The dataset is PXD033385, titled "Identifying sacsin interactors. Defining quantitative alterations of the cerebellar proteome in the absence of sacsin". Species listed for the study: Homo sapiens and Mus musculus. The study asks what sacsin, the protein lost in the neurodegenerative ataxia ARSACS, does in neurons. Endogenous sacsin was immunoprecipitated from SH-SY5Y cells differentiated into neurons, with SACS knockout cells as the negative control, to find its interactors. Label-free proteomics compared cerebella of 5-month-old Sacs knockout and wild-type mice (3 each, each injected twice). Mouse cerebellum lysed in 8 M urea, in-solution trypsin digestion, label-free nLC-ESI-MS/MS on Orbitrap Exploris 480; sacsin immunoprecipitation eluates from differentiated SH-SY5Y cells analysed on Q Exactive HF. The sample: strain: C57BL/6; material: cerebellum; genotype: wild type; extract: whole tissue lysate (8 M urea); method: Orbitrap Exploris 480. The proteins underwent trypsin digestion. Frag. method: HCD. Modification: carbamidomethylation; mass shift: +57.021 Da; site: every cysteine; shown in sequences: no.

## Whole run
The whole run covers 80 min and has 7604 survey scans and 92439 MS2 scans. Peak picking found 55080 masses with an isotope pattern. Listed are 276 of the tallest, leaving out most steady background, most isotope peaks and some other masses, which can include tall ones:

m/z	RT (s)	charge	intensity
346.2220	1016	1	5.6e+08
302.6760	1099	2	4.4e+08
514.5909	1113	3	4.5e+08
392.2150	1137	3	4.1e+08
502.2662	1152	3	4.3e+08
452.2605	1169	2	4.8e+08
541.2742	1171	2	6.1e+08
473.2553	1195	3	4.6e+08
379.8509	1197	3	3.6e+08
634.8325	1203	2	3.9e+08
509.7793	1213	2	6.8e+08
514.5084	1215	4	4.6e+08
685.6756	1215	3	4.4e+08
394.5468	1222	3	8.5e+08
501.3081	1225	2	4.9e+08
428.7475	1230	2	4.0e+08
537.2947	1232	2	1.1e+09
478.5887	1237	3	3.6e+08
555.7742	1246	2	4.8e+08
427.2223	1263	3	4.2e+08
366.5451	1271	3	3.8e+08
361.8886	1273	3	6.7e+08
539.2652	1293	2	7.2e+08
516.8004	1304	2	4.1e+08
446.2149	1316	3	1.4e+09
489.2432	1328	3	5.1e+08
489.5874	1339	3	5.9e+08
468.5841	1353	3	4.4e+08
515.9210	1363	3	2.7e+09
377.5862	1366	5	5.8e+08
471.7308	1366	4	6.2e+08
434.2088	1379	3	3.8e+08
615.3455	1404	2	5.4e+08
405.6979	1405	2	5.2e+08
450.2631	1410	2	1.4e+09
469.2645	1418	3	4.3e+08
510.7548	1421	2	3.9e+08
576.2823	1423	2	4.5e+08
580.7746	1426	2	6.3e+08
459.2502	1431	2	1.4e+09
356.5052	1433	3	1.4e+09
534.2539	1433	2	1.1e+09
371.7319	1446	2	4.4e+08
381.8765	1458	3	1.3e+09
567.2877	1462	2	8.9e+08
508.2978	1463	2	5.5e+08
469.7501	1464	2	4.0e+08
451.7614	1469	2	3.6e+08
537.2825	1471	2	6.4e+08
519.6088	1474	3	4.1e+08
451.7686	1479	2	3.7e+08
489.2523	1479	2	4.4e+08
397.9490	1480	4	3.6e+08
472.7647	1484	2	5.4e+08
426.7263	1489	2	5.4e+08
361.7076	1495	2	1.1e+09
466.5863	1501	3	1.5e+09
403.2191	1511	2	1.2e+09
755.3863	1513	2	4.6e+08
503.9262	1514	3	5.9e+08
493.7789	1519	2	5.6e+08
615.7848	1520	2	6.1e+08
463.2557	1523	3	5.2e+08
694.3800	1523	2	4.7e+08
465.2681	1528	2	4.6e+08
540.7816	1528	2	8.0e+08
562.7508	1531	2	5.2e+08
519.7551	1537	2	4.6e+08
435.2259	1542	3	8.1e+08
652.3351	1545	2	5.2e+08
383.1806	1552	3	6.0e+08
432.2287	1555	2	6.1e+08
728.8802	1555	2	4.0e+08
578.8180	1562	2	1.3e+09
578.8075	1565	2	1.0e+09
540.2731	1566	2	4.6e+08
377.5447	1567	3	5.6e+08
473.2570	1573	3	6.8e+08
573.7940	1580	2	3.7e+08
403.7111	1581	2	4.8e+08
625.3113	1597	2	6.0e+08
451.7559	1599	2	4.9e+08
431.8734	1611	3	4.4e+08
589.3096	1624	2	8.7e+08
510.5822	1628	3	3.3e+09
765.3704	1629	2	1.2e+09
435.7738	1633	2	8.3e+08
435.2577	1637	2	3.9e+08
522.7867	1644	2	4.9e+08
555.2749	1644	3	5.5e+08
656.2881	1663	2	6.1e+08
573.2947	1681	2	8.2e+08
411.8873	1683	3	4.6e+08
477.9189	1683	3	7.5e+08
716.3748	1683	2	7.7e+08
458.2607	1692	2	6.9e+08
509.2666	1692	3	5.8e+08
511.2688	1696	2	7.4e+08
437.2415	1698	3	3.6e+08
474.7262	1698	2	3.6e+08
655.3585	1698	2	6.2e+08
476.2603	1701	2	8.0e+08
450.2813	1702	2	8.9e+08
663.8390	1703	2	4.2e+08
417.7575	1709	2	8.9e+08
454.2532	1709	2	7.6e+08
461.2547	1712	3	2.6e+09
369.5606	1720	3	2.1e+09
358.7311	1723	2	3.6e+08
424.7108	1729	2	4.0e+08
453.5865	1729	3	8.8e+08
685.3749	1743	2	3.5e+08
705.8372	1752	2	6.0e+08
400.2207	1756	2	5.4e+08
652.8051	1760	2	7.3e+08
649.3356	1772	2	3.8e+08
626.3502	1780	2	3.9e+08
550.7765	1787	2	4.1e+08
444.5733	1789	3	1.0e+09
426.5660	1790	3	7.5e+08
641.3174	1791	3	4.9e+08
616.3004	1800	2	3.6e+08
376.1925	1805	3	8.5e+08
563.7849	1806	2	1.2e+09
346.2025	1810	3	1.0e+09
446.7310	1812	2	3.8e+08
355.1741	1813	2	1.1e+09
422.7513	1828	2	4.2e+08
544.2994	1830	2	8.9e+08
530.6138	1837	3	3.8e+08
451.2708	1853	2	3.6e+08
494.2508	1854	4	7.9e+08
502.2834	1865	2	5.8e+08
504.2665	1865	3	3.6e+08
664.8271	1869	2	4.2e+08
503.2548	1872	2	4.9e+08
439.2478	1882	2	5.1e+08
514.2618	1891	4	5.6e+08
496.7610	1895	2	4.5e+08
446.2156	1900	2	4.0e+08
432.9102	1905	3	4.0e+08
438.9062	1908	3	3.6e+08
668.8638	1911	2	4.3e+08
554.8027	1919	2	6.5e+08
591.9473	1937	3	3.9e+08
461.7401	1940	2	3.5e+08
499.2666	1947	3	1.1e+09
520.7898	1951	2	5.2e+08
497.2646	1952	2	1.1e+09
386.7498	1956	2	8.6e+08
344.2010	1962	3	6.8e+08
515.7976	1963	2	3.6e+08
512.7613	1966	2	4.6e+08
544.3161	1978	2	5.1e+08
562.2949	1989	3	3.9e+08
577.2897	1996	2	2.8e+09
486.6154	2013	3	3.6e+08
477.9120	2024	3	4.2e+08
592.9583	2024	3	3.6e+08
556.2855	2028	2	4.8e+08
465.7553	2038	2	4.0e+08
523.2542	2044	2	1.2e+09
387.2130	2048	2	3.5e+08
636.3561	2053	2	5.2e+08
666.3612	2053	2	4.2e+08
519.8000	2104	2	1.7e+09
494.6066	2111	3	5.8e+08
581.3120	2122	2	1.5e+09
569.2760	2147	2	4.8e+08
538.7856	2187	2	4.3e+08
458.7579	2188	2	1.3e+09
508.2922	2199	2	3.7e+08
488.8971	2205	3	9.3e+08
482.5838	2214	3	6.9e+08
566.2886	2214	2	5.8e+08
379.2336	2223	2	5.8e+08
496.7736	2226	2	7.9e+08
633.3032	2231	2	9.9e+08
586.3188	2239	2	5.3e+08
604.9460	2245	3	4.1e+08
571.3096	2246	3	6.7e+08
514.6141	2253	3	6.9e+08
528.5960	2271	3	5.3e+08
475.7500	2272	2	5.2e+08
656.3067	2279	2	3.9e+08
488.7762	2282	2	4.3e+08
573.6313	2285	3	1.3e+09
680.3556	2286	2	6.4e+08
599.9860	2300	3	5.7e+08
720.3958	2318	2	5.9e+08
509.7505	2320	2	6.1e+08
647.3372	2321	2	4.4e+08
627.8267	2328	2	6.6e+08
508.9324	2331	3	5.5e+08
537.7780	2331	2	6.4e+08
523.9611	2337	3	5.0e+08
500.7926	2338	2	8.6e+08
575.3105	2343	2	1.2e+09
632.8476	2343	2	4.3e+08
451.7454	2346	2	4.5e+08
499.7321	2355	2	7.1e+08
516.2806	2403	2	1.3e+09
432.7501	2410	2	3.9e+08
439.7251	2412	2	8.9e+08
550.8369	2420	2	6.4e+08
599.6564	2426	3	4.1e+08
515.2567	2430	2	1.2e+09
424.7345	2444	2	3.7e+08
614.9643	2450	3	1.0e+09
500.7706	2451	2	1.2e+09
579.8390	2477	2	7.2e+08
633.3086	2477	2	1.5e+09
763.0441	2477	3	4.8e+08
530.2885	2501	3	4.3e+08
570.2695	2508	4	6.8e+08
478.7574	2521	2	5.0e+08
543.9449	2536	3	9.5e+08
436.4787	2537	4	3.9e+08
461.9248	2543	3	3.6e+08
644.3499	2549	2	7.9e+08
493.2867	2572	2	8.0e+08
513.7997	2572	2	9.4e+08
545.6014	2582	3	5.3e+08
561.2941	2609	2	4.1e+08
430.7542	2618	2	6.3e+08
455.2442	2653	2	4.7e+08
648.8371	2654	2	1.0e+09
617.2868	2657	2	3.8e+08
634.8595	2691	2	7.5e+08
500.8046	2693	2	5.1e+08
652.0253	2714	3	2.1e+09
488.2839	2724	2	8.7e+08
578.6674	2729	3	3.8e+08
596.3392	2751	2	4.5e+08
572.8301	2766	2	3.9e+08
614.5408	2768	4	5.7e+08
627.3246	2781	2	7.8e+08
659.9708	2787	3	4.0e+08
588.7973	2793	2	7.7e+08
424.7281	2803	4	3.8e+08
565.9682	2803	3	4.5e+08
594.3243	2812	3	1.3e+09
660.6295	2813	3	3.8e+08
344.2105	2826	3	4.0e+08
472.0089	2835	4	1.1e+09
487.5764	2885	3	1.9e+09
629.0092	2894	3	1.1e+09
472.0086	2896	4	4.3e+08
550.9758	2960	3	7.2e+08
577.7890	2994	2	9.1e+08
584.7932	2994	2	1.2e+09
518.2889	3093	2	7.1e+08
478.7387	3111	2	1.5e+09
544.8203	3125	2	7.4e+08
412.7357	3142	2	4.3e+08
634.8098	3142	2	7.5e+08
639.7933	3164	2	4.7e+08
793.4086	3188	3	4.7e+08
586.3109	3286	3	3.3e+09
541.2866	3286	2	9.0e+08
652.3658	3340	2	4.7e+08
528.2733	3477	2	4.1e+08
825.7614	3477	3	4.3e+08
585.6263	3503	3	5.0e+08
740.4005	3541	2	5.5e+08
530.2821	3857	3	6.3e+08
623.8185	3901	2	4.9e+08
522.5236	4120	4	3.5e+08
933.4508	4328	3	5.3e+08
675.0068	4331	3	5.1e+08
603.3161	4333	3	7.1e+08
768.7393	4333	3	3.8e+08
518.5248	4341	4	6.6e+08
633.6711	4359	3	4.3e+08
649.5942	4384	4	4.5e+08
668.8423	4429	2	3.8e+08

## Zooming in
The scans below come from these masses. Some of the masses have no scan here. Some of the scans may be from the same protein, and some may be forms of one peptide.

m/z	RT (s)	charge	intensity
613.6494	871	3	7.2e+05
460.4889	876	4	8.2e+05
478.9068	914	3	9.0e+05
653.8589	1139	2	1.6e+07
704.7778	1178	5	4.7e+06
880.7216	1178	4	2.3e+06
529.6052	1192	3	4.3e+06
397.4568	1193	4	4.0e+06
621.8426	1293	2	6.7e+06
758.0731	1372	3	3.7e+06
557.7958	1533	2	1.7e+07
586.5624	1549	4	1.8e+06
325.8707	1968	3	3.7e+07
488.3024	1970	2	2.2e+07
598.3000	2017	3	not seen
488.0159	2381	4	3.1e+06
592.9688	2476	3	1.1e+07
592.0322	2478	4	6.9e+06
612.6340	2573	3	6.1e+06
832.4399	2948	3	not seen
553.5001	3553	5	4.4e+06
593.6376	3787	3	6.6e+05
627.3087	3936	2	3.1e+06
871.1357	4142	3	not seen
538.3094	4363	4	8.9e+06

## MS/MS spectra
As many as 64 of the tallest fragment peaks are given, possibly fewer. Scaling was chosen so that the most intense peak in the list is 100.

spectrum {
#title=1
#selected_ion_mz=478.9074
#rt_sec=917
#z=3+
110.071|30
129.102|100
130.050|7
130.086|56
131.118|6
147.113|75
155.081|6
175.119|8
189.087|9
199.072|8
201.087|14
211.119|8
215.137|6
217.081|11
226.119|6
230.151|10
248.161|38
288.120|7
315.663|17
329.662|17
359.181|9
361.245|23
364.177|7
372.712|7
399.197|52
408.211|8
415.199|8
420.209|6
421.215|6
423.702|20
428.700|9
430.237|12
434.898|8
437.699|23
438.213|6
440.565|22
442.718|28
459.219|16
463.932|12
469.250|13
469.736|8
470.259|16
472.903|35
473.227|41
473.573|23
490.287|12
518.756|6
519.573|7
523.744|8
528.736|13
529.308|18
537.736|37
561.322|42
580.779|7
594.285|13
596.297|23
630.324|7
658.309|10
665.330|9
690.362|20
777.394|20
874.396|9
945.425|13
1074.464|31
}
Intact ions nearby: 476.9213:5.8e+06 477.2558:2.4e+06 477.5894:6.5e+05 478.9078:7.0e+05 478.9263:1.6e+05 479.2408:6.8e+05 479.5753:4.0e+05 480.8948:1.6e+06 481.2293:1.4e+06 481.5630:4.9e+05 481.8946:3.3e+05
What it could be:
- DKREESEAELTK (prob. 99%)
Protein: Protein piccolo (Pclo, Q9QYX7)
Ion assignments: 129.102 y1-H2O | 130.086 y1-NH3 | 147.113 y1 | 189.087 int. ES-CO | 199.072 int. ES-H2O | 201.087 int. EA | 215.137 int. LT | 217.081 int. ES | 226.119 b2-H2O | 230.151 y2-H2O | 248.161 y2 | 288.120 int. SEA | 329.662 b5++ | 361.245 y3 | 364.177 b6-H2O++ | 428.700 b7-H2O++ | 437.699 b7++ | 440.565 y11+++ | 472.903 precursor-H2O+++ | 473.227 precursor-NH3+++ | 490.287 y4 | 528.736 b9-H2O++ | 537.736 b9++ | 561.322 y5 | 594.285 b10++ | 596.297 y10++ | 630.324 a5 | 658.309 b5 | 690.362 y6 | 777.394 y7 | 874.396 b7 | 945.425 b8 | 1074.464 b9

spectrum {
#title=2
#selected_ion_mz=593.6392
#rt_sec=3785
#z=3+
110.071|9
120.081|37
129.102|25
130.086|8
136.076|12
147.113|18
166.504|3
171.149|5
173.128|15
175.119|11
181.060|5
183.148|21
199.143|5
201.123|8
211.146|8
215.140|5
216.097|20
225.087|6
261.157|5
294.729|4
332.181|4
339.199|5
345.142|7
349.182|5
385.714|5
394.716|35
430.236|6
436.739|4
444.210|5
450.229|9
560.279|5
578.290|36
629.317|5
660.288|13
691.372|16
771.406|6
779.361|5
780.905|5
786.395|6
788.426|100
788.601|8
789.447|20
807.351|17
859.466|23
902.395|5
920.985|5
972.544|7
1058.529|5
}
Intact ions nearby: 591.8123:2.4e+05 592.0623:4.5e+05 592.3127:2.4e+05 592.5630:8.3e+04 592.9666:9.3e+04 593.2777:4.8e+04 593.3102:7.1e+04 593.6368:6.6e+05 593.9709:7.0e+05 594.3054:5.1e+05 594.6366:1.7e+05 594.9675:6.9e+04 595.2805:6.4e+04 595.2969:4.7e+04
What it could be:
- SQEVTDFLAPLQTSSR (prob. 90%)
Protein: Protein piccolo (Pclo, Q9QYX7)
Ion assignments: 120.081 Imm-F | 173.128 int. VT-CO | 175.119 y1 | 183.148 int. PL-CO | 201.123 int. VT | 211.146 int. PL | 216.097 b2 | 345.142 b3 | 349.182 y3 | 385.714 y7-H2O++ | 394.716 y7++ | 430.236 y8++ | 444.210 b4 | 450.229 y4 | 560.279 y5-H2O | 578.290 y5 | 660.288 b6 | 691.372 y6 | 771.406 y7-NH3 | 779.361 a7 | 788.426 y7 | 807.351 b7 | 859.466 y8 | 972.544 y9

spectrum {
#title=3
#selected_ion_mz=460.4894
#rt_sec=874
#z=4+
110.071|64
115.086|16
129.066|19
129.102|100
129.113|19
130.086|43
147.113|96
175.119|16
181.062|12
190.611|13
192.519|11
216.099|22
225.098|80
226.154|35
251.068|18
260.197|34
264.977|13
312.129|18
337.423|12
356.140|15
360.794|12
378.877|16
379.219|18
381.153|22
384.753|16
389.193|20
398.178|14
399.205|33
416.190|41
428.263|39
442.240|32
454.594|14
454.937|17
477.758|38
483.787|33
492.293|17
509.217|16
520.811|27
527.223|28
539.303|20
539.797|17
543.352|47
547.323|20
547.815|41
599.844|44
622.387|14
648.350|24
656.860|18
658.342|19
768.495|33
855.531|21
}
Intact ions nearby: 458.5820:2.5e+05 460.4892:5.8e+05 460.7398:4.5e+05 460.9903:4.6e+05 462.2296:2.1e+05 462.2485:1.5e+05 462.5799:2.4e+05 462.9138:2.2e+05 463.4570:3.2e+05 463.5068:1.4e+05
What it could be:
- SHSSQNSQQSPKPSVIK (prob. 99%)
Protein: Protein piccolo (Pclo, Q9QYX7)
Ion assignments: 110.071 Imm-H | 129.102 y1-H2O | 130.086 y1-NH3 | 147.113 y1 | 216.099 int. SQ | 225.098 b2 | 226.154 int. PK | 260.197 y2 | 312.129 b3 | 356.140 b7-NH3++ | 381.153 b4-H2O | 384.753 y7++ | 428.263 y8++ | 483.787 y9-NH3++ | 492.293 y9++ | 509.217 b5-H2O | 527.223 b5 | 543.352 y5 | 547.323 y10-H2O++ | 547.815 y10-NH3++ | 599.844 y11++ | 648.350 y12-NH3++ | 656.860 y12++ | 768.495 y7 | 855.531 y8

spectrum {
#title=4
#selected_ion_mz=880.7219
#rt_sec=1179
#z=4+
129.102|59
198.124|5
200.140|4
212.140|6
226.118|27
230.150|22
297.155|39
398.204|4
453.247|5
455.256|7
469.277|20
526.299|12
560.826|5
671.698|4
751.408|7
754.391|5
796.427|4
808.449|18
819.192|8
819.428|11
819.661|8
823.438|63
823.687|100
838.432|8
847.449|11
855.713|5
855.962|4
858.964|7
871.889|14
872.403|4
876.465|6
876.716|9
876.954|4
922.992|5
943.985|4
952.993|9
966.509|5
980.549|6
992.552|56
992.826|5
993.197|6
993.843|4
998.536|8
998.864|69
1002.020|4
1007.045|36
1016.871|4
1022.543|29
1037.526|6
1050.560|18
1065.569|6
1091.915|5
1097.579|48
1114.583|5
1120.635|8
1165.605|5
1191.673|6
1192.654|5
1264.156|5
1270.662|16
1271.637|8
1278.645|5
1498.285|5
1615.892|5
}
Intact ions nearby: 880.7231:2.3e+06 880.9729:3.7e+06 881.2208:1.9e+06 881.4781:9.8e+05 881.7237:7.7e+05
What it could be:
- TKPQAPGTAKPSQQSPAQTPAQQAKPVAQQPGPAK (prob. 90%)
Protein: Protein piccolo (Pclo, Q9QYX7)
Ion assignments: 129.102 y1-H2O | 198.124 int. PQ-CO | 200.140 y2-H2O | 212.140 b2-H2O | 226.118 int. PQ | 230.150 b2 | 297.155 int. PQA | 398.204 int. PAQT | 455.256 b4 | 469.277 y5 | 526.299 b5 | 560.826 y11++ | 671.698 y20+++ | 751.408 y15-NH3++ | 754.391 b15++ | 796.427 y8 | 808.449 y16++ | 823.438 y33++++ | 823.687 y33++++ 13C | 838.432 b17++ | 847.449 y25+++ | 858.964 y17++ | 876.465 precursor-NH3++++ | 876.716 precursor-NH3++++ 13C | 922.992 y18++ | 943.985 b19-H2O++ | 952.993 b19++ | 966.509 y29+++ | 980.549 b10 | 992.552 y10 | 998.536 y20-NH3++ | 998.864 y30+++ | 1007.045 y20++ | 1022.543 y31+++ | 1050.560 y21++ | 1097.579 y33+++ | 1114.583 y22++ | 1120.635 y11 | 1191.673 y12 | 1270.662 y25++ | 1615.892 y16

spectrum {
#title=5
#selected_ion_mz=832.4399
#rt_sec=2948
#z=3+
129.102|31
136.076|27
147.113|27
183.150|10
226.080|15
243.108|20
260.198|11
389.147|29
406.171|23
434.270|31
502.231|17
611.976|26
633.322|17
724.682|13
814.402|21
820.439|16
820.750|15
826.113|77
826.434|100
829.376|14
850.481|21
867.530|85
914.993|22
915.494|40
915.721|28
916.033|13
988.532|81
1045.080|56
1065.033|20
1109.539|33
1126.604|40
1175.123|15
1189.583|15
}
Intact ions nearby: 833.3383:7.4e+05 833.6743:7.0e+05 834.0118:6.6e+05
What it could be:
- QNYLFEQYREQKPPATQLLK as its M+1 isotope (prob. 90%)
Protein: Cysteine--tRNA ligase, cytoplasmic (Cars1, Q9ER72)
Ion assignments: 129.102 y1-H2O | 136.076 Imm-Y | 147.113 y1 | 226.080 b2-NH3 | 243.108 b2 | 260.198 y2 | 389.147 b3-NH3 | 406.171 b3 | 434.270 y8++ | 502.231 b4-NH3 | 814.402 b12++ | 826.113 precursor-H2O+++ | 826.434 precursor-NH3+++ | 850.481 y14++ | 867.530 y8 | 914.993 y15++ | 915.494 y15++ 13C | 988.532 y16++ | 1045.080 y17++ | 1109.539 b18-NH3++ | 1126.604 y18++ | 1175.123 y19-NH3++

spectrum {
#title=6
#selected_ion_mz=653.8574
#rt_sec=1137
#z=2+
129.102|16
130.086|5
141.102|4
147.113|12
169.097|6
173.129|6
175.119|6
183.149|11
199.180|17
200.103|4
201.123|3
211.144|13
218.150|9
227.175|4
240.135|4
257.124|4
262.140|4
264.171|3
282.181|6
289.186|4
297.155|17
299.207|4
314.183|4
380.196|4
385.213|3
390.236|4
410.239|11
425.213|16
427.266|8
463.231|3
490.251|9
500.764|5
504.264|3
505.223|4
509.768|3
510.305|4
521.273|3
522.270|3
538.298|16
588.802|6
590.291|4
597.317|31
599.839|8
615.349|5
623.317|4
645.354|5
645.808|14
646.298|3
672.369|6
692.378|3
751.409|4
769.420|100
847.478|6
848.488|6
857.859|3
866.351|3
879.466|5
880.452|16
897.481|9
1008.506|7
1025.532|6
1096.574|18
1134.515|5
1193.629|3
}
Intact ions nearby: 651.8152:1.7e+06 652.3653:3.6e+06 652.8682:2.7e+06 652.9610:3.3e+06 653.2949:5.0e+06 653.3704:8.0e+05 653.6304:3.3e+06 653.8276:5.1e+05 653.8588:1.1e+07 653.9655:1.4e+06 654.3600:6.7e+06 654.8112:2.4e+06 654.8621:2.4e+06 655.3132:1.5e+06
What it could be:
- LPAQQPGPQTAAK (prob. 99%)
Protein: Protein piccolo (Pclo, Q9QYX7)
Ion assignments: 129.102 y1-H2O | 130.086 y1-NH3 | 141.102 int. PA-CO | 147.113 y1 | 169.097 int. PA | 183.149 a2 | 200.103 int. AQ | 201.123 y2-NH3 | 211.144 b2 | 218.150 y2 | 257.124 int. QQ | 264.171 b3-H2O | 282.181 b3 | 289.186 y3 | 297.155 int. PAQ | 385.213 y8++ | 390.236 y4 | 410.239 b4 | 425.213 int. PAQQ | 504.264 y10-H2O++ | 510.305 a5 | 521.273 b5-NH3 | 522.270 int. PAQQP | 538.298 b5 | 588.802 y12-NH3++ | 597.317 y12++ | 615.349 y6 | 672.369 y7 | 692.378 b7 | 751.409 y8-H2O | 769.420 y8 | 879.466 y9-H2O | 880.452 y9-NH3 | 897.481 y9 | 1008.506 y10-NH3 | 1025.532 y10 | 1096.574 y11 | 1193.629 y12

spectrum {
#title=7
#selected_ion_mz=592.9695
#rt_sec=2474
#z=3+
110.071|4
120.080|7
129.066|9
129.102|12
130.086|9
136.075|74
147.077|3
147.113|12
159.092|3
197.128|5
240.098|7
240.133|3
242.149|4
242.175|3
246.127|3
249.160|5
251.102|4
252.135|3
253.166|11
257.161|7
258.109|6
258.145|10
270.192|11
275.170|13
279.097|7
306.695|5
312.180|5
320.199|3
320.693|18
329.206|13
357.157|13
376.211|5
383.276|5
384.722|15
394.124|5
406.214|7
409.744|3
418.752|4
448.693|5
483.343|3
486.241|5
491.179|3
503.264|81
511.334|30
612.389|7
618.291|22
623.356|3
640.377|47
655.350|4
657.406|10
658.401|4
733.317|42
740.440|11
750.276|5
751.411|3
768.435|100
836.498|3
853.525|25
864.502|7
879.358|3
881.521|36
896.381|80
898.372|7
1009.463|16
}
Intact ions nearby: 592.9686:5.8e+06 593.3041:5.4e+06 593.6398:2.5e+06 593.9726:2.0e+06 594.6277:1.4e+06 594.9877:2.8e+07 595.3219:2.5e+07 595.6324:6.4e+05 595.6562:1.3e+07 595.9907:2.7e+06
What it could be:
- IRLQEQIYDDPMQK (prob. 99%)
Protein: Protein piccolo (Pclo, Q9QYX7)
Ion assignments: 129.102 y1-H2O | 130.086 y1-NH3 | 136.075 Imm-Y | 147.113 y1 | 240.098 int. QE-H2O | 242.149 int. LQ | 251.102 int. YD-CO | 252.135 y4++ | 253.166 b2-NH3 | 257.161 y2-H2O | 258.109 int. QE | 258.145 y2-NH3 | 270.192 b2 | 275.170 y2 | 279.097 int. YD | 312.180 b5-NH3++ | 320.693 b5++ | 357.157 int. PMQ | 376.211 b6-NH3++ | 383.276 b3 | 384.722 b6++ | 394.124 int. YDD | 406.214 y3 | 448.693 y7++ | 483.343 a4 | 486.241 y4-NH3 | 491.179 int. YDDP | 503.264 y4 | 511.334 b4 | 618.291 y5 | 623.356 b5-NH3 | 640.377 b5 | 733.317 y6 | 740.440 a6 | 751.411 b6-NH3 | 768.435 b6 | 853.525 a7 | 879.358 y7-NH3 | 881.521 b7 | 896.381 y7 | 1009.463 y8

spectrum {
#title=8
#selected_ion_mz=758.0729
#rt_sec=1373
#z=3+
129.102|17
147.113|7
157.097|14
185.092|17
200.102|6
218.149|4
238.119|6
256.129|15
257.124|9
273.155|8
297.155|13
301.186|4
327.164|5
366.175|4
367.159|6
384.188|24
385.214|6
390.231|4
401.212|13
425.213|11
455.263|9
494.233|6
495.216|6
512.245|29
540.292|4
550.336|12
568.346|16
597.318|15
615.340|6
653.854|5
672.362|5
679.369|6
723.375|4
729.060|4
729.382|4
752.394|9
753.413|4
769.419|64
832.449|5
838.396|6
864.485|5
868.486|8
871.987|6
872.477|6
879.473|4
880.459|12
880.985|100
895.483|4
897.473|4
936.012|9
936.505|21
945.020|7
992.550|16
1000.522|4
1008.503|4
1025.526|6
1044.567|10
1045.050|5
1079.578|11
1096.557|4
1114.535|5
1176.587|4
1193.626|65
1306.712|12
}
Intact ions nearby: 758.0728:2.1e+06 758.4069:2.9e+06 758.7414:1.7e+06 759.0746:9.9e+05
Relative to scan 6, this peptide measures about 965.50 Da heavier. The peaks in common include that scan's y7, y8, y8++, y9, y10, y11, y12 and y12++.
What it could be:
- SPAQQPGTAKLPAQQPGPQTAAK (prob. 99%)
Protein: Protein piccolo (Pclo, Q9QYX7)
Ion assignments: 129.102 y1-H2O | 147.113 y1 | 157.097 a2 | 185.092 b2 | 200.102 int. AQ | 218.149 y2 | 238.119 b3-H2O | 256.129 b3 | 257.124 int. QQ | 297.155 int. PAQ | 301.186 int. TAK | 327.164 int. PQT | 366.175 b4-H2O | 367.159 b4-NH3 | 384.188 b4 | 385.214 y8++ | 390.231 y4 | 425.213 int. PAQQ | 494.233 b5-H2O | 495.216 b5-NH3 | 512.245 b5 | 540.292 b11++ | 568.346 int. PGTAKL | 597.318 y12++ | 615.340 y6 | 653.854 y13++ | 672.362 y7 | 679.369 b14-H2O++ | 729.060 y22+++ | 752.394 b15++ | 753.413 y15++ | 769.419 y8 | 832.449 y17++ | 838.396 b9 | 871.987 y18-H2O++ | 872.477 y18-NH3++ | 879.473 y9-H2O | 880.459 y9-NH3 | 880.985 y18++ | 897.473 y9 | 936.012 y19-H2O++ | 936.505 y19-NH3++ | 945.020 y19++ | 1000.522 y20-NH3++ | 1008.503 y10-NH3 | 1025.526 y10 | 1044.567 y21++ | 1079.578 b11 | 1096.557 y11 | 1176.587 y12-NH3 | 1193.626 y12 | 1306.712 y13

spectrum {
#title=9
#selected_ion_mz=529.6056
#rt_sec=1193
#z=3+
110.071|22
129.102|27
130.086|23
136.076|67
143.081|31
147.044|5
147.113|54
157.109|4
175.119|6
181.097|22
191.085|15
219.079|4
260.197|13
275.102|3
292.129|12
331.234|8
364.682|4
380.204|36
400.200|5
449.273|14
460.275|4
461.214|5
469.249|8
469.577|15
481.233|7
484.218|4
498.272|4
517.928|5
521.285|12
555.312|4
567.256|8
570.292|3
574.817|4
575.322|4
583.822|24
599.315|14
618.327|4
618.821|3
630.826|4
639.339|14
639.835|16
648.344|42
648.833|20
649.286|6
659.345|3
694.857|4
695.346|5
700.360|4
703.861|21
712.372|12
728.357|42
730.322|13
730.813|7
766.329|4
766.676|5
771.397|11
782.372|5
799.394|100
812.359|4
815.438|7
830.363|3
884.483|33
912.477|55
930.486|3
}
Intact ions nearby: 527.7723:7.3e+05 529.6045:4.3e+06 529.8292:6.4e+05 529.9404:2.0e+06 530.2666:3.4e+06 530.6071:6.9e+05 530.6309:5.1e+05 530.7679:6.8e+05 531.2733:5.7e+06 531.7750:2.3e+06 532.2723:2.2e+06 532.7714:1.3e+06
What it could be:
- YQEGPDAIERRPR (prob. 99%)
Protein: G-protein-signaling modulator 1 (Gpsm1, Q6IR34)
Ion assignments: 136.076 Imm-Y | 157.109 y1-H2O | 175.119 y1 | 275.102 b2-NH3 | 292.129 b2 | 449.273 y7++ | 498.272 y8-NH3++ | 555.312 y9++ | 574.817 y10-H2O++ | 575.322 y10-H2O++ 13C | 583.822 y10++ | 639.339 y11-H2O++ | 639.835 y11-NH3++ | 648.344 y11++ | 703.861 y12-NH3++ | 712.372 y12++

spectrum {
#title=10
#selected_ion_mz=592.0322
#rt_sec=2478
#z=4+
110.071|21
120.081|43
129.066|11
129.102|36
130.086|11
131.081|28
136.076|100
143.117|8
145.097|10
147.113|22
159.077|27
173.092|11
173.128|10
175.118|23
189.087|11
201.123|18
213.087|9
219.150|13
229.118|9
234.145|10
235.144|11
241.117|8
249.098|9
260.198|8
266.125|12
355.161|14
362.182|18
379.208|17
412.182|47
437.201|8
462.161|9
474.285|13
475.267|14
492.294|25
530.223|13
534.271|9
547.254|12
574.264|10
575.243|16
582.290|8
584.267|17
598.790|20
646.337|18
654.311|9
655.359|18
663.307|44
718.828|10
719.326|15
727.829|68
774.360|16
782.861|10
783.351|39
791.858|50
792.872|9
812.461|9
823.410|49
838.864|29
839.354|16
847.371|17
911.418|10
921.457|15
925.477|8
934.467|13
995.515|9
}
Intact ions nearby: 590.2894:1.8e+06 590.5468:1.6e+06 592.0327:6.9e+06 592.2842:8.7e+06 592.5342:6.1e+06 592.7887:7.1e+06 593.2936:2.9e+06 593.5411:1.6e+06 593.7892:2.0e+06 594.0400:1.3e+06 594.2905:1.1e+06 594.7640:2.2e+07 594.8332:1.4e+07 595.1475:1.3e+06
What it could be:
- QHLLYQQEEERQAQFMMR (prob. 99%)
Protein: Protein piccolo (Pclo, Q9QYX7)
Ion assignments: 110.071 Imm-H | 120.081 Imm-F | 136.076 Imm-Y | 175.118 y1 | 249.098 b2-NH3 | 266.125 b2 | 362.182 b3-NH3 | 379.208 b3 | 437.201 y3 | 474.285 b4-H2O | 475.267 b4-NH3 | 492.294 b4 | 534.271 y8++ | 584.267 y4 | 598.790 y9++ | 654.311 y10-H2O++ | 655.359 b5 | 663.307 y10++ | 718.828 y11-H2O++ | 719.326 y11-NH3++ | 727.829 y11++ | 782.861 y12-H2O++ | 783.351 y6 | 791.858 y12++ | 847.371 y13-NH3++ | 911.418 y7

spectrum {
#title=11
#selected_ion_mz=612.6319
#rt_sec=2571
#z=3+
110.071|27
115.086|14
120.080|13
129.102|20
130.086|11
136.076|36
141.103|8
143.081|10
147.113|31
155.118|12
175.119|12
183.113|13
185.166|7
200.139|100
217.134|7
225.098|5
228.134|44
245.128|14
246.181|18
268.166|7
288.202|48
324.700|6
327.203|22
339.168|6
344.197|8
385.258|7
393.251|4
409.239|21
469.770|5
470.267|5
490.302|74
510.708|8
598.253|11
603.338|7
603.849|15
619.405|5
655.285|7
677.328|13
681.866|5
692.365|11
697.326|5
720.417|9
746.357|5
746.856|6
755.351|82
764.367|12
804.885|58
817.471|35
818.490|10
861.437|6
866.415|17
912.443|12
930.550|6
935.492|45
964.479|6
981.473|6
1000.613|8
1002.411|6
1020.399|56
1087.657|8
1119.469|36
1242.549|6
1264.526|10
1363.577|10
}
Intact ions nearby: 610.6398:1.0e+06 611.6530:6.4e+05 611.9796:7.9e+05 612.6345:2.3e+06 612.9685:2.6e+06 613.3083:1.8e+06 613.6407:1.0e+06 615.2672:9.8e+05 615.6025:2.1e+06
What it could be:
- NLVPRDNN[Deamidated]GYSDPFVK (prob. 80%)
- NLVPRDN[Deamidated]NGYSDPFVK (prob. 5%)
Protein: Protein piccolo (Pclo, Q9QYX7)
Ion assignments, taking the likeliest candidate: 120.080 Imm-F | 129.102 y1-H2O | 130.086 y1-NH3 | 136.076 Imm-Y | 147.113 y1 | 200.139 a2 | 217.134 int. PF-CO | 228.134 b2 | 245.128 int. PF | 246.181 y2 | 327.203 b3 | 344.197 int. PFV | 393.251 y3 | 490.302 y4 | 692.365 y6 | 755.351 y13++ | 804.885 y14++ | 912.443 y8 | 981.473 b9

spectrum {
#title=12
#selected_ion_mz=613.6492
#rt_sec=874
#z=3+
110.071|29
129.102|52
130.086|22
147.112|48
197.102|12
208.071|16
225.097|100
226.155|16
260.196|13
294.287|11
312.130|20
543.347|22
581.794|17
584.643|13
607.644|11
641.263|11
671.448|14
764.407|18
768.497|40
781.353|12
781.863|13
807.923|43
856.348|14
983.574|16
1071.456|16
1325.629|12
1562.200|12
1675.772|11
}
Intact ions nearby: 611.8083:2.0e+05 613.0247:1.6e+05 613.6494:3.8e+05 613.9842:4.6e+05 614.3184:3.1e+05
Same neutral mass as scan 3, at another charge and at about the same time. Shared peaks include scan 3's b2, b3, y1, y2, y5 and y7.
What it could be:
- SHSSQNSQQSPKPSVIK (prob. 99%)
Protein: Protein piccolo (Pclo, Q9QYX7)
Ion assignments: 110.071 Imm-H | 129.102 y1-H2O | 130.086 y1-NH3 | 147.112 y1 | 197.102 a2 | 225.097 b2 | 226.155 int. PK | 260.196 y2 | 312.130 b3 | 543.347 y5 | 607.644 precursor-H2O+++ | 641.263 b6 | 671.448 y6 | 764.407 y14++ | 768.497 y7 | 781.863 b15-NH3++ | 807.923 y15++ | 856.348 b8

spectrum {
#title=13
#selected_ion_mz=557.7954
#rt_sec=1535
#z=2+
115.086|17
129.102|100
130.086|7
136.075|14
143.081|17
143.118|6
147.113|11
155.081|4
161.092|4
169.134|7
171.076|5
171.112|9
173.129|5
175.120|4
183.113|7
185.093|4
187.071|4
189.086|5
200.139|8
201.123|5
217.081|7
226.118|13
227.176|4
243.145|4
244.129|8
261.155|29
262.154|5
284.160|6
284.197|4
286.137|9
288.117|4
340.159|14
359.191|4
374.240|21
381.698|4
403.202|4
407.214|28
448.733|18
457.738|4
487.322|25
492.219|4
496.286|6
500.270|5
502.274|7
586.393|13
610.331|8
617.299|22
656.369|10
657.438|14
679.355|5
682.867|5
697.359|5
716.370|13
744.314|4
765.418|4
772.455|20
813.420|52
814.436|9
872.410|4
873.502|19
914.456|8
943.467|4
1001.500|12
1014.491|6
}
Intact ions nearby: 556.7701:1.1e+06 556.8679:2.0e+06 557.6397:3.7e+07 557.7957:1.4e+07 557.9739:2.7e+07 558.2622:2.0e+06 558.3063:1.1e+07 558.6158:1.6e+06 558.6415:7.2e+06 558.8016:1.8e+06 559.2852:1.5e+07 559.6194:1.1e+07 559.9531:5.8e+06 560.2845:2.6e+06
What it could be:
- ISTPVDVNNR (prob. 99%)
Protein: T-complex protein 1 subunit gamma (Cct3, P80318)
Ion assignments: 173.129 a2 | 175.120 y1 | 183.113 b2-H2O | 201.123 b2 | 284.160 b3-H2O | 286.137 int. STP | 403.202 y3 | 407.214 y7++ | 448.733 y8-H2O++ | 457.738 y8++ | 502.274 y4 | 617.299 y5 | 716.370 y6 | 813.420 y7 | 1001.500 y9
Further peaks fit a co-eluting peptide: AAKPGANSTTDAVLLNK, charge 3, m/z 557.64; its peaks: 143.081 b2 | 147.113 y1 | 261.155 y2 | 374.240 y3 | 487.322 y4 | 496.286 b6 | 586.393 y5 | 610.331 b7 | 697.359 b8 | 772.455 y7 | 873.502 y8 | 1014.491 b11

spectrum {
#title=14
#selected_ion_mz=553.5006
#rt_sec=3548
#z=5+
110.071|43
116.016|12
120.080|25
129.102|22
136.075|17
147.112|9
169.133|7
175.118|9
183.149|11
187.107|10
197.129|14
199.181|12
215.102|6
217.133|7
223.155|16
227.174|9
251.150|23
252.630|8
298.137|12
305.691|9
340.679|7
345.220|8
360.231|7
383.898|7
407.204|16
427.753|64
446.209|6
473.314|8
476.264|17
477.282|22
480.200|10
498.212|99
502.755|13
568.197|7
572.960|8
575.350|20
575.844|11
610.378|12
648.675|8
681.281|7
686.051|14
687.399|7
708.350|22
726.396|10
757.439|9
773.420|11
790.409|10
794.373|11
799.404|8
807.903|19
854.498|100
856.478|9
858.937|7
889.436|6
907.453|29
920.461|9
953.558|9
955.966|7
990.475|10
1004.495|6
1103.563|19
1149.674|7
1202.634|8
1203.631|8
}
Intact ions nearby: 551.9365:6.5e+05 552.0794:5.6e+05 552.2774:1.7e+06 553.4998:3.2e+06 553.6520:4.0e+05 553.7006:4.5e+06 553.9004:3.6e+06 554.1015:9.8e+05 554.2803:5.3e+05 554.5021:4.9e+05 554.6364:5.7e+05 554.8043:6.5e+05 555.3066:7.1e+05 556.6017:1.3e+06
What it could be:
- HISCPLLILHAEDDPVVPFHLGRK (prob. 99%)
Protein: Lysophosphatidylserine lipase ABHD12 (Abhd12, Q99LR1)
Ion assignments: 110.071 Imm-H | 120.080 Imm-F | 129.102 y1-H2O | 147.112 y1 | 169.133 int. PV-CO | 197.129 int. PV | 199.181 int. LL-CO | 223.155 a2 | 227.174 int. LL | 251.150 b2 | 298.137 b5++ | 305.691 y5++ | 360.231 y3 | 383.898 y10+++ | 427.753 y7++ | 473.314 y4 | 477.282 y8++ | 480.200 b4-H2O | 498.212 b4 | 572.960 y15+++ | 575.350 y10++ | 610.378 y5 | 686.051 y18+++ | 708.350 b6 | 757.439 y6 | 790.409 y14++ | 807.903 b14++ | 854.498 y7 | 858.937 y15++ | 953.558 y8 | 1149.674 y10 | 1202.634 b21++

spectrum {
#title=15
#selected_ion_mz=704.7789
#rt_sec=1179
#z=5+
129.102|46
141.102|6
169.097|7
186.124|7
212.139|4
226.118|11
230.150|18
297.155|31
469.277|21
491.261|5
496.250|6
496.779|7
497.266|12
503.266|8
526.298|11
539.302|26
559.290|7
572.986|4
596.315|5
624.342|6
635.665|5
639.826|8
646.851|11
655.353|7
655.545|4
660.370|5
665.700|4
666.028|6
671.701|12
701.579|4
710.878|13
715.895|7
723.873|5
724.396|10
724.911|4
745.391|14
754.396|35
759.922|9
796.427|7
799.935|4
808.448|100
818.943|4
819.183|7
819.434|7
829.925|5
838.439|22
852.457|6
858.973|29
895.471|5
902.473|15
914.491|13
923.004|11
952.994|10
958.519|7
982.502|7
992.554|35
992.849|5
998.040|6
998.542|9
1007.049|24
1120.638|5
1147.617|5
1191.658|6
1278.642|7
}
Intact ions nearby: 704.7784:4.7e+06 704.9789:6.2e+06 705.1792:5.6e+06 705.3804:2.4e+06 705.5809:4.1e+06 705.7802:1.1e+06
The same neutral mass as scan 4, in a different charge state and at about the same time. The peaks in common include scan 4's y8, y10, y11, y16++, y17++, y18++, y20++ and y20+++.
What it could be:
- TKPQAPGTAKPSQQSPAQTPAQQAKPVAQQPGPAK (prob. 99%)
Protein: Protein piccolo (Pclo, Q9QYX7)
Ion assignments: 129.102 y1-H2O | 141.102 int. AP-CO | 169.097 int. AP | 212.139 b2-H2O | 226.118 int. PQ | 230.150 b2 | 297.155 int. PQA | 469.277 y5 | 496.250 int. PAQQA | 496.779 y10++ | 503.266 b15+++ | 526.298 b5 | 539.302 b11++ | 572.986 y17+++ | 624.342 int. PAQQAK | 635.665 b19+++ | 646.851 b13++ | 660.370 y13++ | 671.701 y20+++ | 710.878 b14++ | 715.895 y14-NH3++ | 724.396 y14++ | 745.391 b15-H2O++ | 754.396 b15++ | 759.922 y15++ | 796.427 y8 | 799.935 y16-NH3++ | 808.448 y16++ | 829.925 b17-NH3++ | 838.439 b17++ | 852.457 b9 | 858.973 y17++ | 902.473 b18++ | 914.491 y18-NH3++ | 923.004 y18++ | 952.994 b19++ | 958.519 y19++ | 992.554 y10 | 998.040 y20-H2O++ | 998.542 y20-NH3++ | 1007.049 y20++ | 1120.638 y11 | 1147.617 b12-NH3

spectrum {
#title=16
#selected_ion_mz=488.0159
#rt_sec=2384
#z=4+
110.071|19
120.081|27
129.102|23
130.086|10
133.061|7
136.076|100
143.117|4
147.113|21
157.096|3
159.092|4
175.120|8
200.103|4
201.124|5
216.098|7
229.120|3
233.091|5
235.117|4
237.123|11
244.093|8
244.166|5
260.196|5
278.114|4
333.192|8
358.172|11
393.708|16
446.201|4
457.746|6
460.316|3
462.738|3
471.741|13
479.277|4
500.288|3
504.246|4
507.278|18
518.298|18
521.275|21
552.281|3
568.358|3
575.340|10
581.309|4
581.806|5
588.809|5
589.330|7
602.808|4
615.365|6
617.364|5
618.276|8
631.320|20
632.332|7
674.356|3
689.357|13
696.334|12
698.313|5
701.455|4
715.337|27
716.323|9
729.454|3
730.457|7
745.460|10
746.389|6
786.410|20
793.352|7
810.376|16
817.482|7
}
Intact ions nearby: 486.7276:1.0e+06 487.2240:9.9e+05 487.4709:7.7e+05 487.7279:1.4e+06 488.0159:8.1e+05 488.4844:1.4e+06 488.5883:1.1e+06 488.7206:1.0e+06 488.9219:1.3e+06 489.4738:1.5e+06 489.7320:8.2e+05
What it could be:
- SRPSSRPSSVYGLDLSIK (prob. 90%)
Protein: Protein piccolo (Pclo, Q9QYX7)
Ion assignments: 129.102 y1-H2O | 130.086 y1-NH3 | 136.076 Imm-Y | 147.113 y1 | 260.196 y2 | 460.316 y4 | 462.738 b9-H2O++ | 471.741 b9++ | 521.275 b10++ | 575.340 y5 | 602.808 b11++ | 631.320 b12++

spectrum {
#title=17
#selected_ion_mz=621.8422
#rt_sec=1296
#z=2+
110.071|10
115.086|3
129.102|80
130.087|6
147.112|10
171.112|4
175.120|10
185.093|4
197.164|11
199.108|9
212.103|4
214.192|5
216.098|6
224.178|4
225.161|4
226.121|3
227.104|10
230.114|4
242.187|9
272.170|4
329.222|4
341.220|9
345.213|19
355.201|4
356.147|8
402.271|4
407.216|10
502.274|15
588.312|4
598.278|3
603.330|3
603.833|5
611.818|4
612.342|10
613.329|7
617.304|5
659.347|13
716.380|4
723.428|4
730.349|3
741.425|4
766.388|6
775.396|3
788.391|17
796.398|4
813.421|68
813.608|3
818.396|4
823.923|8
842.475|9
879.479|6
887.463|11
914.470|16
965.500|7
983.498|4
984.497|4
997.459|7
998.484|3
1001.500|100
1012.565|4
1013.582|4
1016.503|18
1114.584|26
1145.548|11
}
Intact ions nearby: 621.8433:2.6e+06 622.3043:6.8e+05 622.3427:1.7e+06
Relative to scan 13, this peptide measures about 128.09 Da heavier. Shared peaks include that scan's y1, y4, y5, y6, y7, y7++ and y9. Shifted by that mass: that scan's b2 to 329.222 (b3 here).
What it could be:
- KISTPVDVNNR (prob. 99%)
Protein: T-complex protein 1 subunit gamma (Cct3, P80318)
Ion assignments: 171.112 int. TP-CO | 175.120 y1 | 199.108 int. TP | 214.192 a2 | 224.178 b2-H2O | 225.161 b2-NH3 | 242.187 b2 | 329.222 b3 | 407.216 y7++ | 502.274 y4 | 613.329 precursor-NH3++ | 617.304 y5 | 716.380 y6 | 741.425 b7 | 796.398 y7-NH3 | 813.421 y7 | 914.470 y8 | 983.498 y9-H2O | 984.497 y9-H2O 13C | 1001.500 y9 | 1114.584 y10

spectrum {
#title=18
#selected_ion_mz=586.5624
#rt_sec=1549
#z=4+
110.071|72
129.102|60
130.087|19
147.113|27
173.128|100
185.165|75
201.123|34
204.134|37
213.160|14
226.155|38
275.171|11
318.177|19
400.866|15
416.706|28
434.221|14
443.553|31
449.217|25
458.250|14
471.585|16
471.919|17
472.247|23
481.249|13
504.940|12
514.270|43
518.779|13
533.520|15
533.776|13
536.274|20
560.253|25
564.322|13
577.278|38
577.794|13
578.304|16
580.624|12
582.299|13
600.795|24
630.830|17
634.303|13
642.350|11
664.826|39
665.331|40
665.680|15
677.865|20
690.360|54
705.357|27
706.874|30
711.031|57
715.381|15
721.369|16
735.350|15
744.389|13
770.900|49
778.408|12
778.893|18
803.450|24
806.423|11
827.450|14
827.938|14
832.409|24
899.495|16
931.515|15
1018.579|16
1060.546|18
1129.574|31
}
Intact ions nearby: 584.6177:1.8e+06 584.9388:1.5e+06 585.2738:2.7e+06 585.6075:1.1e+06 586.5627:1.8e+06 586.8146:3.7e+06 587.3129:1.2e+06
What it could be:
- LVHSRPLSQHQEQIIQMNGK (prob. 50%)
- LVHSRPLSQHQEQILQMNGK (prob. 50%)
Protein: Protein piccolo (Pclo, Q9QYX7)
Ion assignments, taking the likeliest candidate: 110.071 Imm-H | 129.102 y1-H2O | 130.087 y1-NH3 | 147.113 y1 | 173.128 int. LS-CO | 185.165 a2 | 201.123 int. LS | 204.134 y2 | 213.160 b2 | 318.177 y3 | 449.217 y4 | 471.585 b12+++ | 471.919 b12+++ 13C | 514.270 b13+++ | 560.253 y5-NH3 | 577.278 y5 | 642.350 b11++ | 690.360 y6 | 706.874 b12++ | 711.031 y18+++ | 770.900 b13++ | 803.450 y7 | 827.450 b14++ | 1018.579 b9 | 1060.546 y9

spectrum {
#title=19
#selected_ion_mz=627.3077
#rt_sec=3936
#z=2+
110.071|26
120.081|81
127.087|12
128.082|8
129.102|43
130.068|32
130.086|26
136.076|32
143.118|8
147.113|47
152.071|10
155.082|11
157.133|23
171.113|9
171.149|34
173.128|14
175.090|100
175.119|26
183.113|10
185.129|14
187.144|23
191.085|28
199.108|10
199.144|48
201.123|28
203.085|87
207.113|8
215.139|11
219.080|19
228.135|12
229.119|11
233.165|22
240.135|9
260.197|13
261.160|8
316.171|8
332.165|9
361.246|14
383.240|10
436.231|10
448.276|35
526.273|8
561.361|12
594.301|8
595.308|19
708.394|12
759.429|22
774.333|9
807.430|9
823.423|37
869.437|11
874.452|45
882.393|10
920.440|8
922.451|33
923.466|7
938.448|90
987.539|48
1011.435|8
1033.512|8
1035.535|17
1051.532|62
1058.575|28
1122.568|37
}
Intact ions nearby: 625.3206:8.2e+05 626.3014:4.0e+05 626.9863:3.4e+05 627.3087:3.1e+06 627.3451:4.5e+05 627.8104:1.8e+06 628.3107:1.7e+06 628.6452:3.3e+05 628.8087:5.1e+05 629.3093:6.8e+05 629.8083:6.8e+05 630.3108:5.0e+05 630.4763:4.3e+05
What it could be:
- MALDDM[Oxidation]ISTLK (prob. 99%)
Protein: T-complex protein 1 subunit gamma (Cct3, P80318)
Ion assignments: 129.102 y1-H2O | 130.086 y1-NH3 | 147.113 y1 | 175.090 a2 | 203.085 b2 | 260.197 y2 | 316.171 b3 | 361.246 y3 | 448.276 y4 | 526.273 y9++ | 561.361 y5 | 595.308 precursor-CH4SO++ | 708.394 y6 | 759.429 y7-CH4SO | 823.423 y7 | 874.452 y8-CH4SO | 920.440 y8-H2O | 938.448 y8 | 987.539 y9-CH4SO | 1051.532 y9 | 1058.575 y10-CH4SO | 1122.568 y10

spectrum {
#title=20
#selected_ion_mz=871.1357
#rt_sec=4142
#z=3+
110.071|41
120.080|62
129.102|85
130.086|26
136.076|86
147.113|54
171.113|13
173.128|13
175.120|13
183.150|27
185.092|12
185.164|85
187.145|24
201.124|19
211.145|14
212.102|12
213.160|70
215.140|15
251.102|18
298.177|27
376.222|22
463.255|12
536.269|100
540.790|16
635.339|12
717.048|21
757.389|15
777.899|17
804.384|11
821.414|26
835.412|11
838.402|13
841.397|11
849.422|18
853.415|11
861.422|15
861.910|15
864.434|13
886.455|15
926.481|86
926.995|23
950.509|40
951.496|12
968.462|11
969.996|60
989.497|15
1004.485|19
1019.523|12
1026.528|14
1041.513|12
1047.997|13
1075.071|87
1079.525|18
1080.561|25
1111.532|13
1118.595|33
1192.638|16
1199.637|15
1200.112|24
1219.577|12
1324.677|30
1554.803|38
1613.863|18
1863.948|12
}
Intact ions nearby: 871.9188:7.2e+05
What it could be:
- VLYSPISPLSPGHALEPAFVPYEK (prob. 90%)
Protein: Protein piccolo (Pclo, Q9QYX7)
Ion assignments: 110.071 Imm-H | 120.080 Imm-F | 129.102 y1-H2O | 130.086 y1-NH3 | 136.076 Imm-Y | 147.113 y1 | 173.128 int. IS-CO | 183.150 int. PI-CO | 185.092 int. SP | 185.164 a2 | 201.124 int. IS | 211.145 int. PI | 213.160 b2 | 251.102 int. YS | 298.177 int. SPI | 376.222 b3 | 463.255 b4 | 536.269 y4 | 635.339 y5 | 777.899 y14++ | 821.414 y15++ | 926.481 y17++ | 950.509 y8 | 969.996 y18++ | 1026.528 y19++ | 1075.071 y20++ | 1079.525 y9 | 1118.595 y21++ | 1192.638 y10 | 1200.112 y22++ | 1554.803 y14

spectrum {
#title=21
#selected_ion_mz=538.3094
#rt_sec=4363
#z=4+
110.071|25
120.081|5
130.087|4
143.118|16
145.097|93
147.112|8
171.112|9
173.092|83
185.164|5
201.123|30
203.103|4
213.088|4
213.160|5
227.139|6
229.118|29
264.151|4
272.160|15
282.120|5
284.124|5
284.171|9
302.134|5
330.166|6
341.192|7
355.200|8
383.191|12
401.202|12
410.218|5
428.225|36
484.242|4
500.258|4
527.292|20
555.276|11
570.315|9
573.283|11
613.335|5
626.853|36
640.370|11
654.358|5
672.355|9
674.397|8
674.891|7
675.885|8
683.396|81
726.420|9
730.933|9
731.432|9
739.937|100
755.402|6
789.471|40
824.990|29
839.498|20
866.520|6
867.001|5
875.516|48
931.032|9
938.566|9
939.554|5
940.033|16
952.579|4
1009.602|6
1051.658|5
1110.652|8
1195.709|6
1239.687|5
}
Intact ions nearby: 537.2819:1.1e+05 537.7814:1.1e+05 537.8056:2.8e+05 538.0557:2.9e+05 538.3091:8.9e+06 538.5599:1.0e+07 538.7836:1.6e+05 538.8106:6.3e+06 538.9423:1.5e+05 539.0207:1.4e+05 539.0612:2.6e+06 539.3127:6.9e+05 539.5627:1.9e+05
What it could be:
- TAVETAVLLLRIDDIVSGHK (prob. 99%)
Protein: T-complex protein 1 subunit gamma (Cct3, P80318)
Ion assignments: 110.071 Imm-H | 130.087 y1-NH3 | 143.118 int. AV-CO | 145.097 a2 | 147.112 y1 | 171.112 int. AV | 173.092 b2 | 185.164 int. VL-CO | 201.123 int. VE-CO | 213.160 int. VL | 229.118 int. VE | 264.151 y5++ | 272.160 b3 | 282.120 int. SGH | 284.124 int. ETA-H2O | 284.171 y2 | 302.134 int. ETA | 330.166 int. VET | 341.192 y3 | 383.191 b4-H2O | 401.202 b4 | 410.218 y4-H2O | 428.225 y4 | 484.242 b5-H2O | 527.292 y5 | 555.276 b6-H2O | 570.315 y10++ | 573.283 b6 | 626.853 y11++ | 640.370 y6 | 672.355 b7 | 683.396 y12++ | 730.933 y13-H2O++ | 731.432 y13-H2O++ 13C | 739.937 y13++ | 755.402 y7 | 789.471 y14++ | 824.990 y15++ | 867.001 y16-NH3++ | 875.516 y16++ | 931.032 y17-H2O++ | 940.033 y17++

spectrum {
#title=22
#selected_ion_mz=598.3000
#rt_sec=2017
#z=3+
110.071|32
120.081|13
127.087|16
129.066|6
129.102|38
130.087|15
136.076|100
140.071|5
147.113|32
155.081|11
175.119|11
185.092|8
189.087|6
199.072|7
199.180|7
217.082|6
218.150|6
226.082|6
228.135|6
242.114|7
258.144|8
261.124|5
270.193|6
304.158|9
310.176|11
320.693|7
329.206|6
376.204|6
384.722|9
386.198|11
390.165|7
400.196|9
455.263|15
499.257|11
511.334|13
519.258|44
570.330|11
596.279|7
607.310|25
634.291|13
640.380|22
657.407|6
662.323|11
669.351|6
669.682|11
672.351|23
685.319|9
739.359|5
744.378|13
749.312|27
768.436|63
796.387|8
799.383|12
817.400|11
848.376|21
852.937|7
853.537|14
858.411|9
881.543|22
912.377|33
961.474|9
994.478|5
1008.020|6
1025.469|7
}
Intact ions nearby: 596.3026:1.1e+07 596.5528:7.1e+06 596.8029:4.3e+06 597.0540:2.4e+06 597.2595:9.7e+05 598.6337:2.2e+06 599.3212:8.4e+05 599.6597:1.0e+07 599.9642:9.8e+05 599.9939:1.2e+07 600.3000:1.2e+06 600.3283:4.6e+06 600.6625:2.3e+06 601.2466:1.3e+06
Compared with scan 7, the neutral mass is about 15.99 Da heavier. The peaks in common include scan 7's b2, b4, b5, b5++, b6, b6++ and y1. Moved by the same mass: that scan's y4 to 519.258, y5 to 634.291, y6 to 749.312, y7 to 912.377, y8 to 1025.469.
What it could be:
- IRLQEQIYDDPM[Oxidation]QK (prob. 99%)
Protein: Protein piccolo (Pclo, Q9QYX7)
Ion assignments: 127.087 b2-NH3++ | 129.102 y1-H2O | 130.087 y1-NH3 | 136.076 Imm-Y | 147.113 y1 | 258.144 y2-NH3 | 270.193 b2 | 320.693 b5++ | 376.204 b6-NH3++ | 384.722 b6++ | 455.263 y4-CH4SO | 511.334 b4 | 519.258 y4 | 634.291 y5 | 640.380 b5 | 685.319 y6-CH4SO | 749.312 y6 | 768.436 b6 | 848.376 y7-CH4SO | 912.377 y7 | 1025.469 y8

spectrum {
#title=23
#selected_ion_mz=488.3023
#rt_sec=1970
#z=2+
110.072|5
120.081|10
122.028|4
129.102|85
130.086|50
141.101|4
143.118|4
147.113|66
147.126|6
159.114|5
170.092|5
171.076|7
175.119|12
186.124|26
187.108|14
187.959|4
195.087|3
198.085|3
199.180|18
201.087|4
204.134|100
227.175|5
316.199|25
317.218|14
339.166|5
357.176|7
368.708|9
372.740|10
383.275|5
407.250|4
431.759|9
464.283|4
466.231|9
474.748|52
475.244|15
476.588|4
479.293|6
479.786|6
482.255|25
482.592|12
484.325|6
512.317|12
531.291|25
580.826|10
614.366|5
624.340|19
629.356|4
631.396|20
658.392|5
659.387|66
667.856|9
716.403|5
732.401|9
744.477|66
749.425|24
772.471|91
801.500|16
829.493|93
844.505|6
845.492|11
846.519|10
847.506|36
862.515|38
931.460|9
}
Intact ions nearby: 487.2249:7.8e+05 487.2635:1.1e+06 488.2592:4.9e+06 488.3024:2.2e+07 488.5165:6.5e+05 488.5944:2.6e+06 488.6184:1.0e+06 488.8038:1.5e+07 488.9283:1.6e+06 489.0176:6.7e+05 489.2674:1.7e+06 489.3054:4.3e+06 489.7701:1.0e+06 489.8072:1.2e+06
What it could be:
- ILREFLGK (prob. 99%)
Protein: Lysophosphatidylserine lipase ABHD12 (Abhd12, Q99LR1)
Ion assignments: 120.081 Imm-F | 129.102 y1-H2O | 130.086 y1-NH3 | 147.113 y1 | 186.124 y2-H2O | 187.108 y2-NH3 | 199.180 a2 | 204.134 y2 | 227.175 b2 | 317.218 y3 | 383.275 b3 | 431.759 y7++ | 464.283 y4 | 479.293 precursor-H2O++ | 479.786 precursor-NH3++ | 484.325 a4 | 512.317 b4 | 631.396 a5 | 659.387 b5 | 732.401 y6-NH3 | 744.477 a6 | 749.425 y6 | 772.471 b6 | 801.500 a7 | 829.493 b7 | 844.505 y7-H2O | 845.492 y7-NH3 | 862.515 y7

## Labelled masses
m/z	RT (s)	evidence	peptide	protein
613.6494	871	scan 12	SHSSQNSQQSPKPSVIK	Pclo
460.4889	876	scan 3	SHSSQNSQQSPKPSVIK	Pclo
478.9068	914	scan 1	DKREESEAELTK	Pclo
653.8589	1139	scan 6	LPAQQPGPQTAAK	Pclo
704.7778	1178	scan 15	TKPQAPGTAKPSQQSPAQTPAQQAKPVAQQPGPAK	Pclo
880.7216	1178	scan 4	TKPQAPGTAKPSQQSPAQTPAQQAKPVAQQPGPAK	Pclo
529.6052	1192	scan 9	YQEGPDAIERRPR	Gpsm1
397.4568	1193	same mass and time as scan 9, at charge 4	YQEGPDAIERRPR	Gpsm1
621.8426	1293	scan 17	KISTPVDVNNR	Cct3
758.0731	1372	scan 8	SPAQQPGTAKLPAQQPGPQTAAK	Pclo
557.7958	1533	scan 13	ISTPVDVNNR	Cct3
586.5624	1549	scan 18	LVHSRPLSQHQEQIIQMNGK (I or L uncertain)	Pclo
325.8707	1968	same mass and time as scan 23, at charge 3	ILREFLGK	Abhd12
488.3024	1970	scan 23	ILREFLGK	Abhd12
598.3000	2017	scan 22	IRLQEQIYDDPM[Oxidation]QK	Pclo
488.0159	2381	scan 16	SRPSSRPSSVYGLDLSIK	Pclo
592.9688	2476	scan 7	IRLQEQIYDDPMQK	Pclo
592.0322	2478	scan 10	QHLLYQQEEERQAQFMMR	Pclo
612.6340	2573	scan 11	NLVPRDNN[Deamidated]GYSDPFVK (site uncertain)	Pclo
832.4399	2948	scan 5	QNYLFEQYREQKPPATQLLK as its M+1 isotope	Cars1
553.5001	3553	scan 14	HISCPLLILHAEDDPVVPFHLGRK	Abhd12
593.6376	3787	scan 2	SQEVTDFLAPLQTSSR	Pclo
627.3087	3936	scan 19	MALDDM[Oxidation]ISTLK	Cct3
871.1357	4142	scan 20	VLYSPISPLSPGHALEPAFVPYEK	Pclo
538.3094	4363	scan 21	TAVETAVLLLRIDDIVSGHK	Cct3

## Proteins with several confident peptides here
- Scans 1, 2, 3, 4, 6, 7, 8, 10, 11, 12, 15, 16, 18, 20 and 22: 12 peptides of Protein piccolo (Pclo, Q9QYX7). These scans cover residues 244-278, 345-367, 1928-1941, 2255-2266, 3194-3211, 3552-3575, 4016-4031, 4217-4234, 4395-4414, 4646-4661 and 4765-4781 of its 5068 residues.
- Scans 13, 17, 19 and 21: 4 peptides of T-complex protein 1 subunit gamma (Cct3, P80318). These scans cover residues 128-149 and 508-527 of its 545 residues.
- Scans 14 and 23: 2 peptides of Lysophosphatidylserine lipase ABHD12 (Abhd12, Q99LR1). These scans cover residues 320-343 and 384-391 of its 398 residues.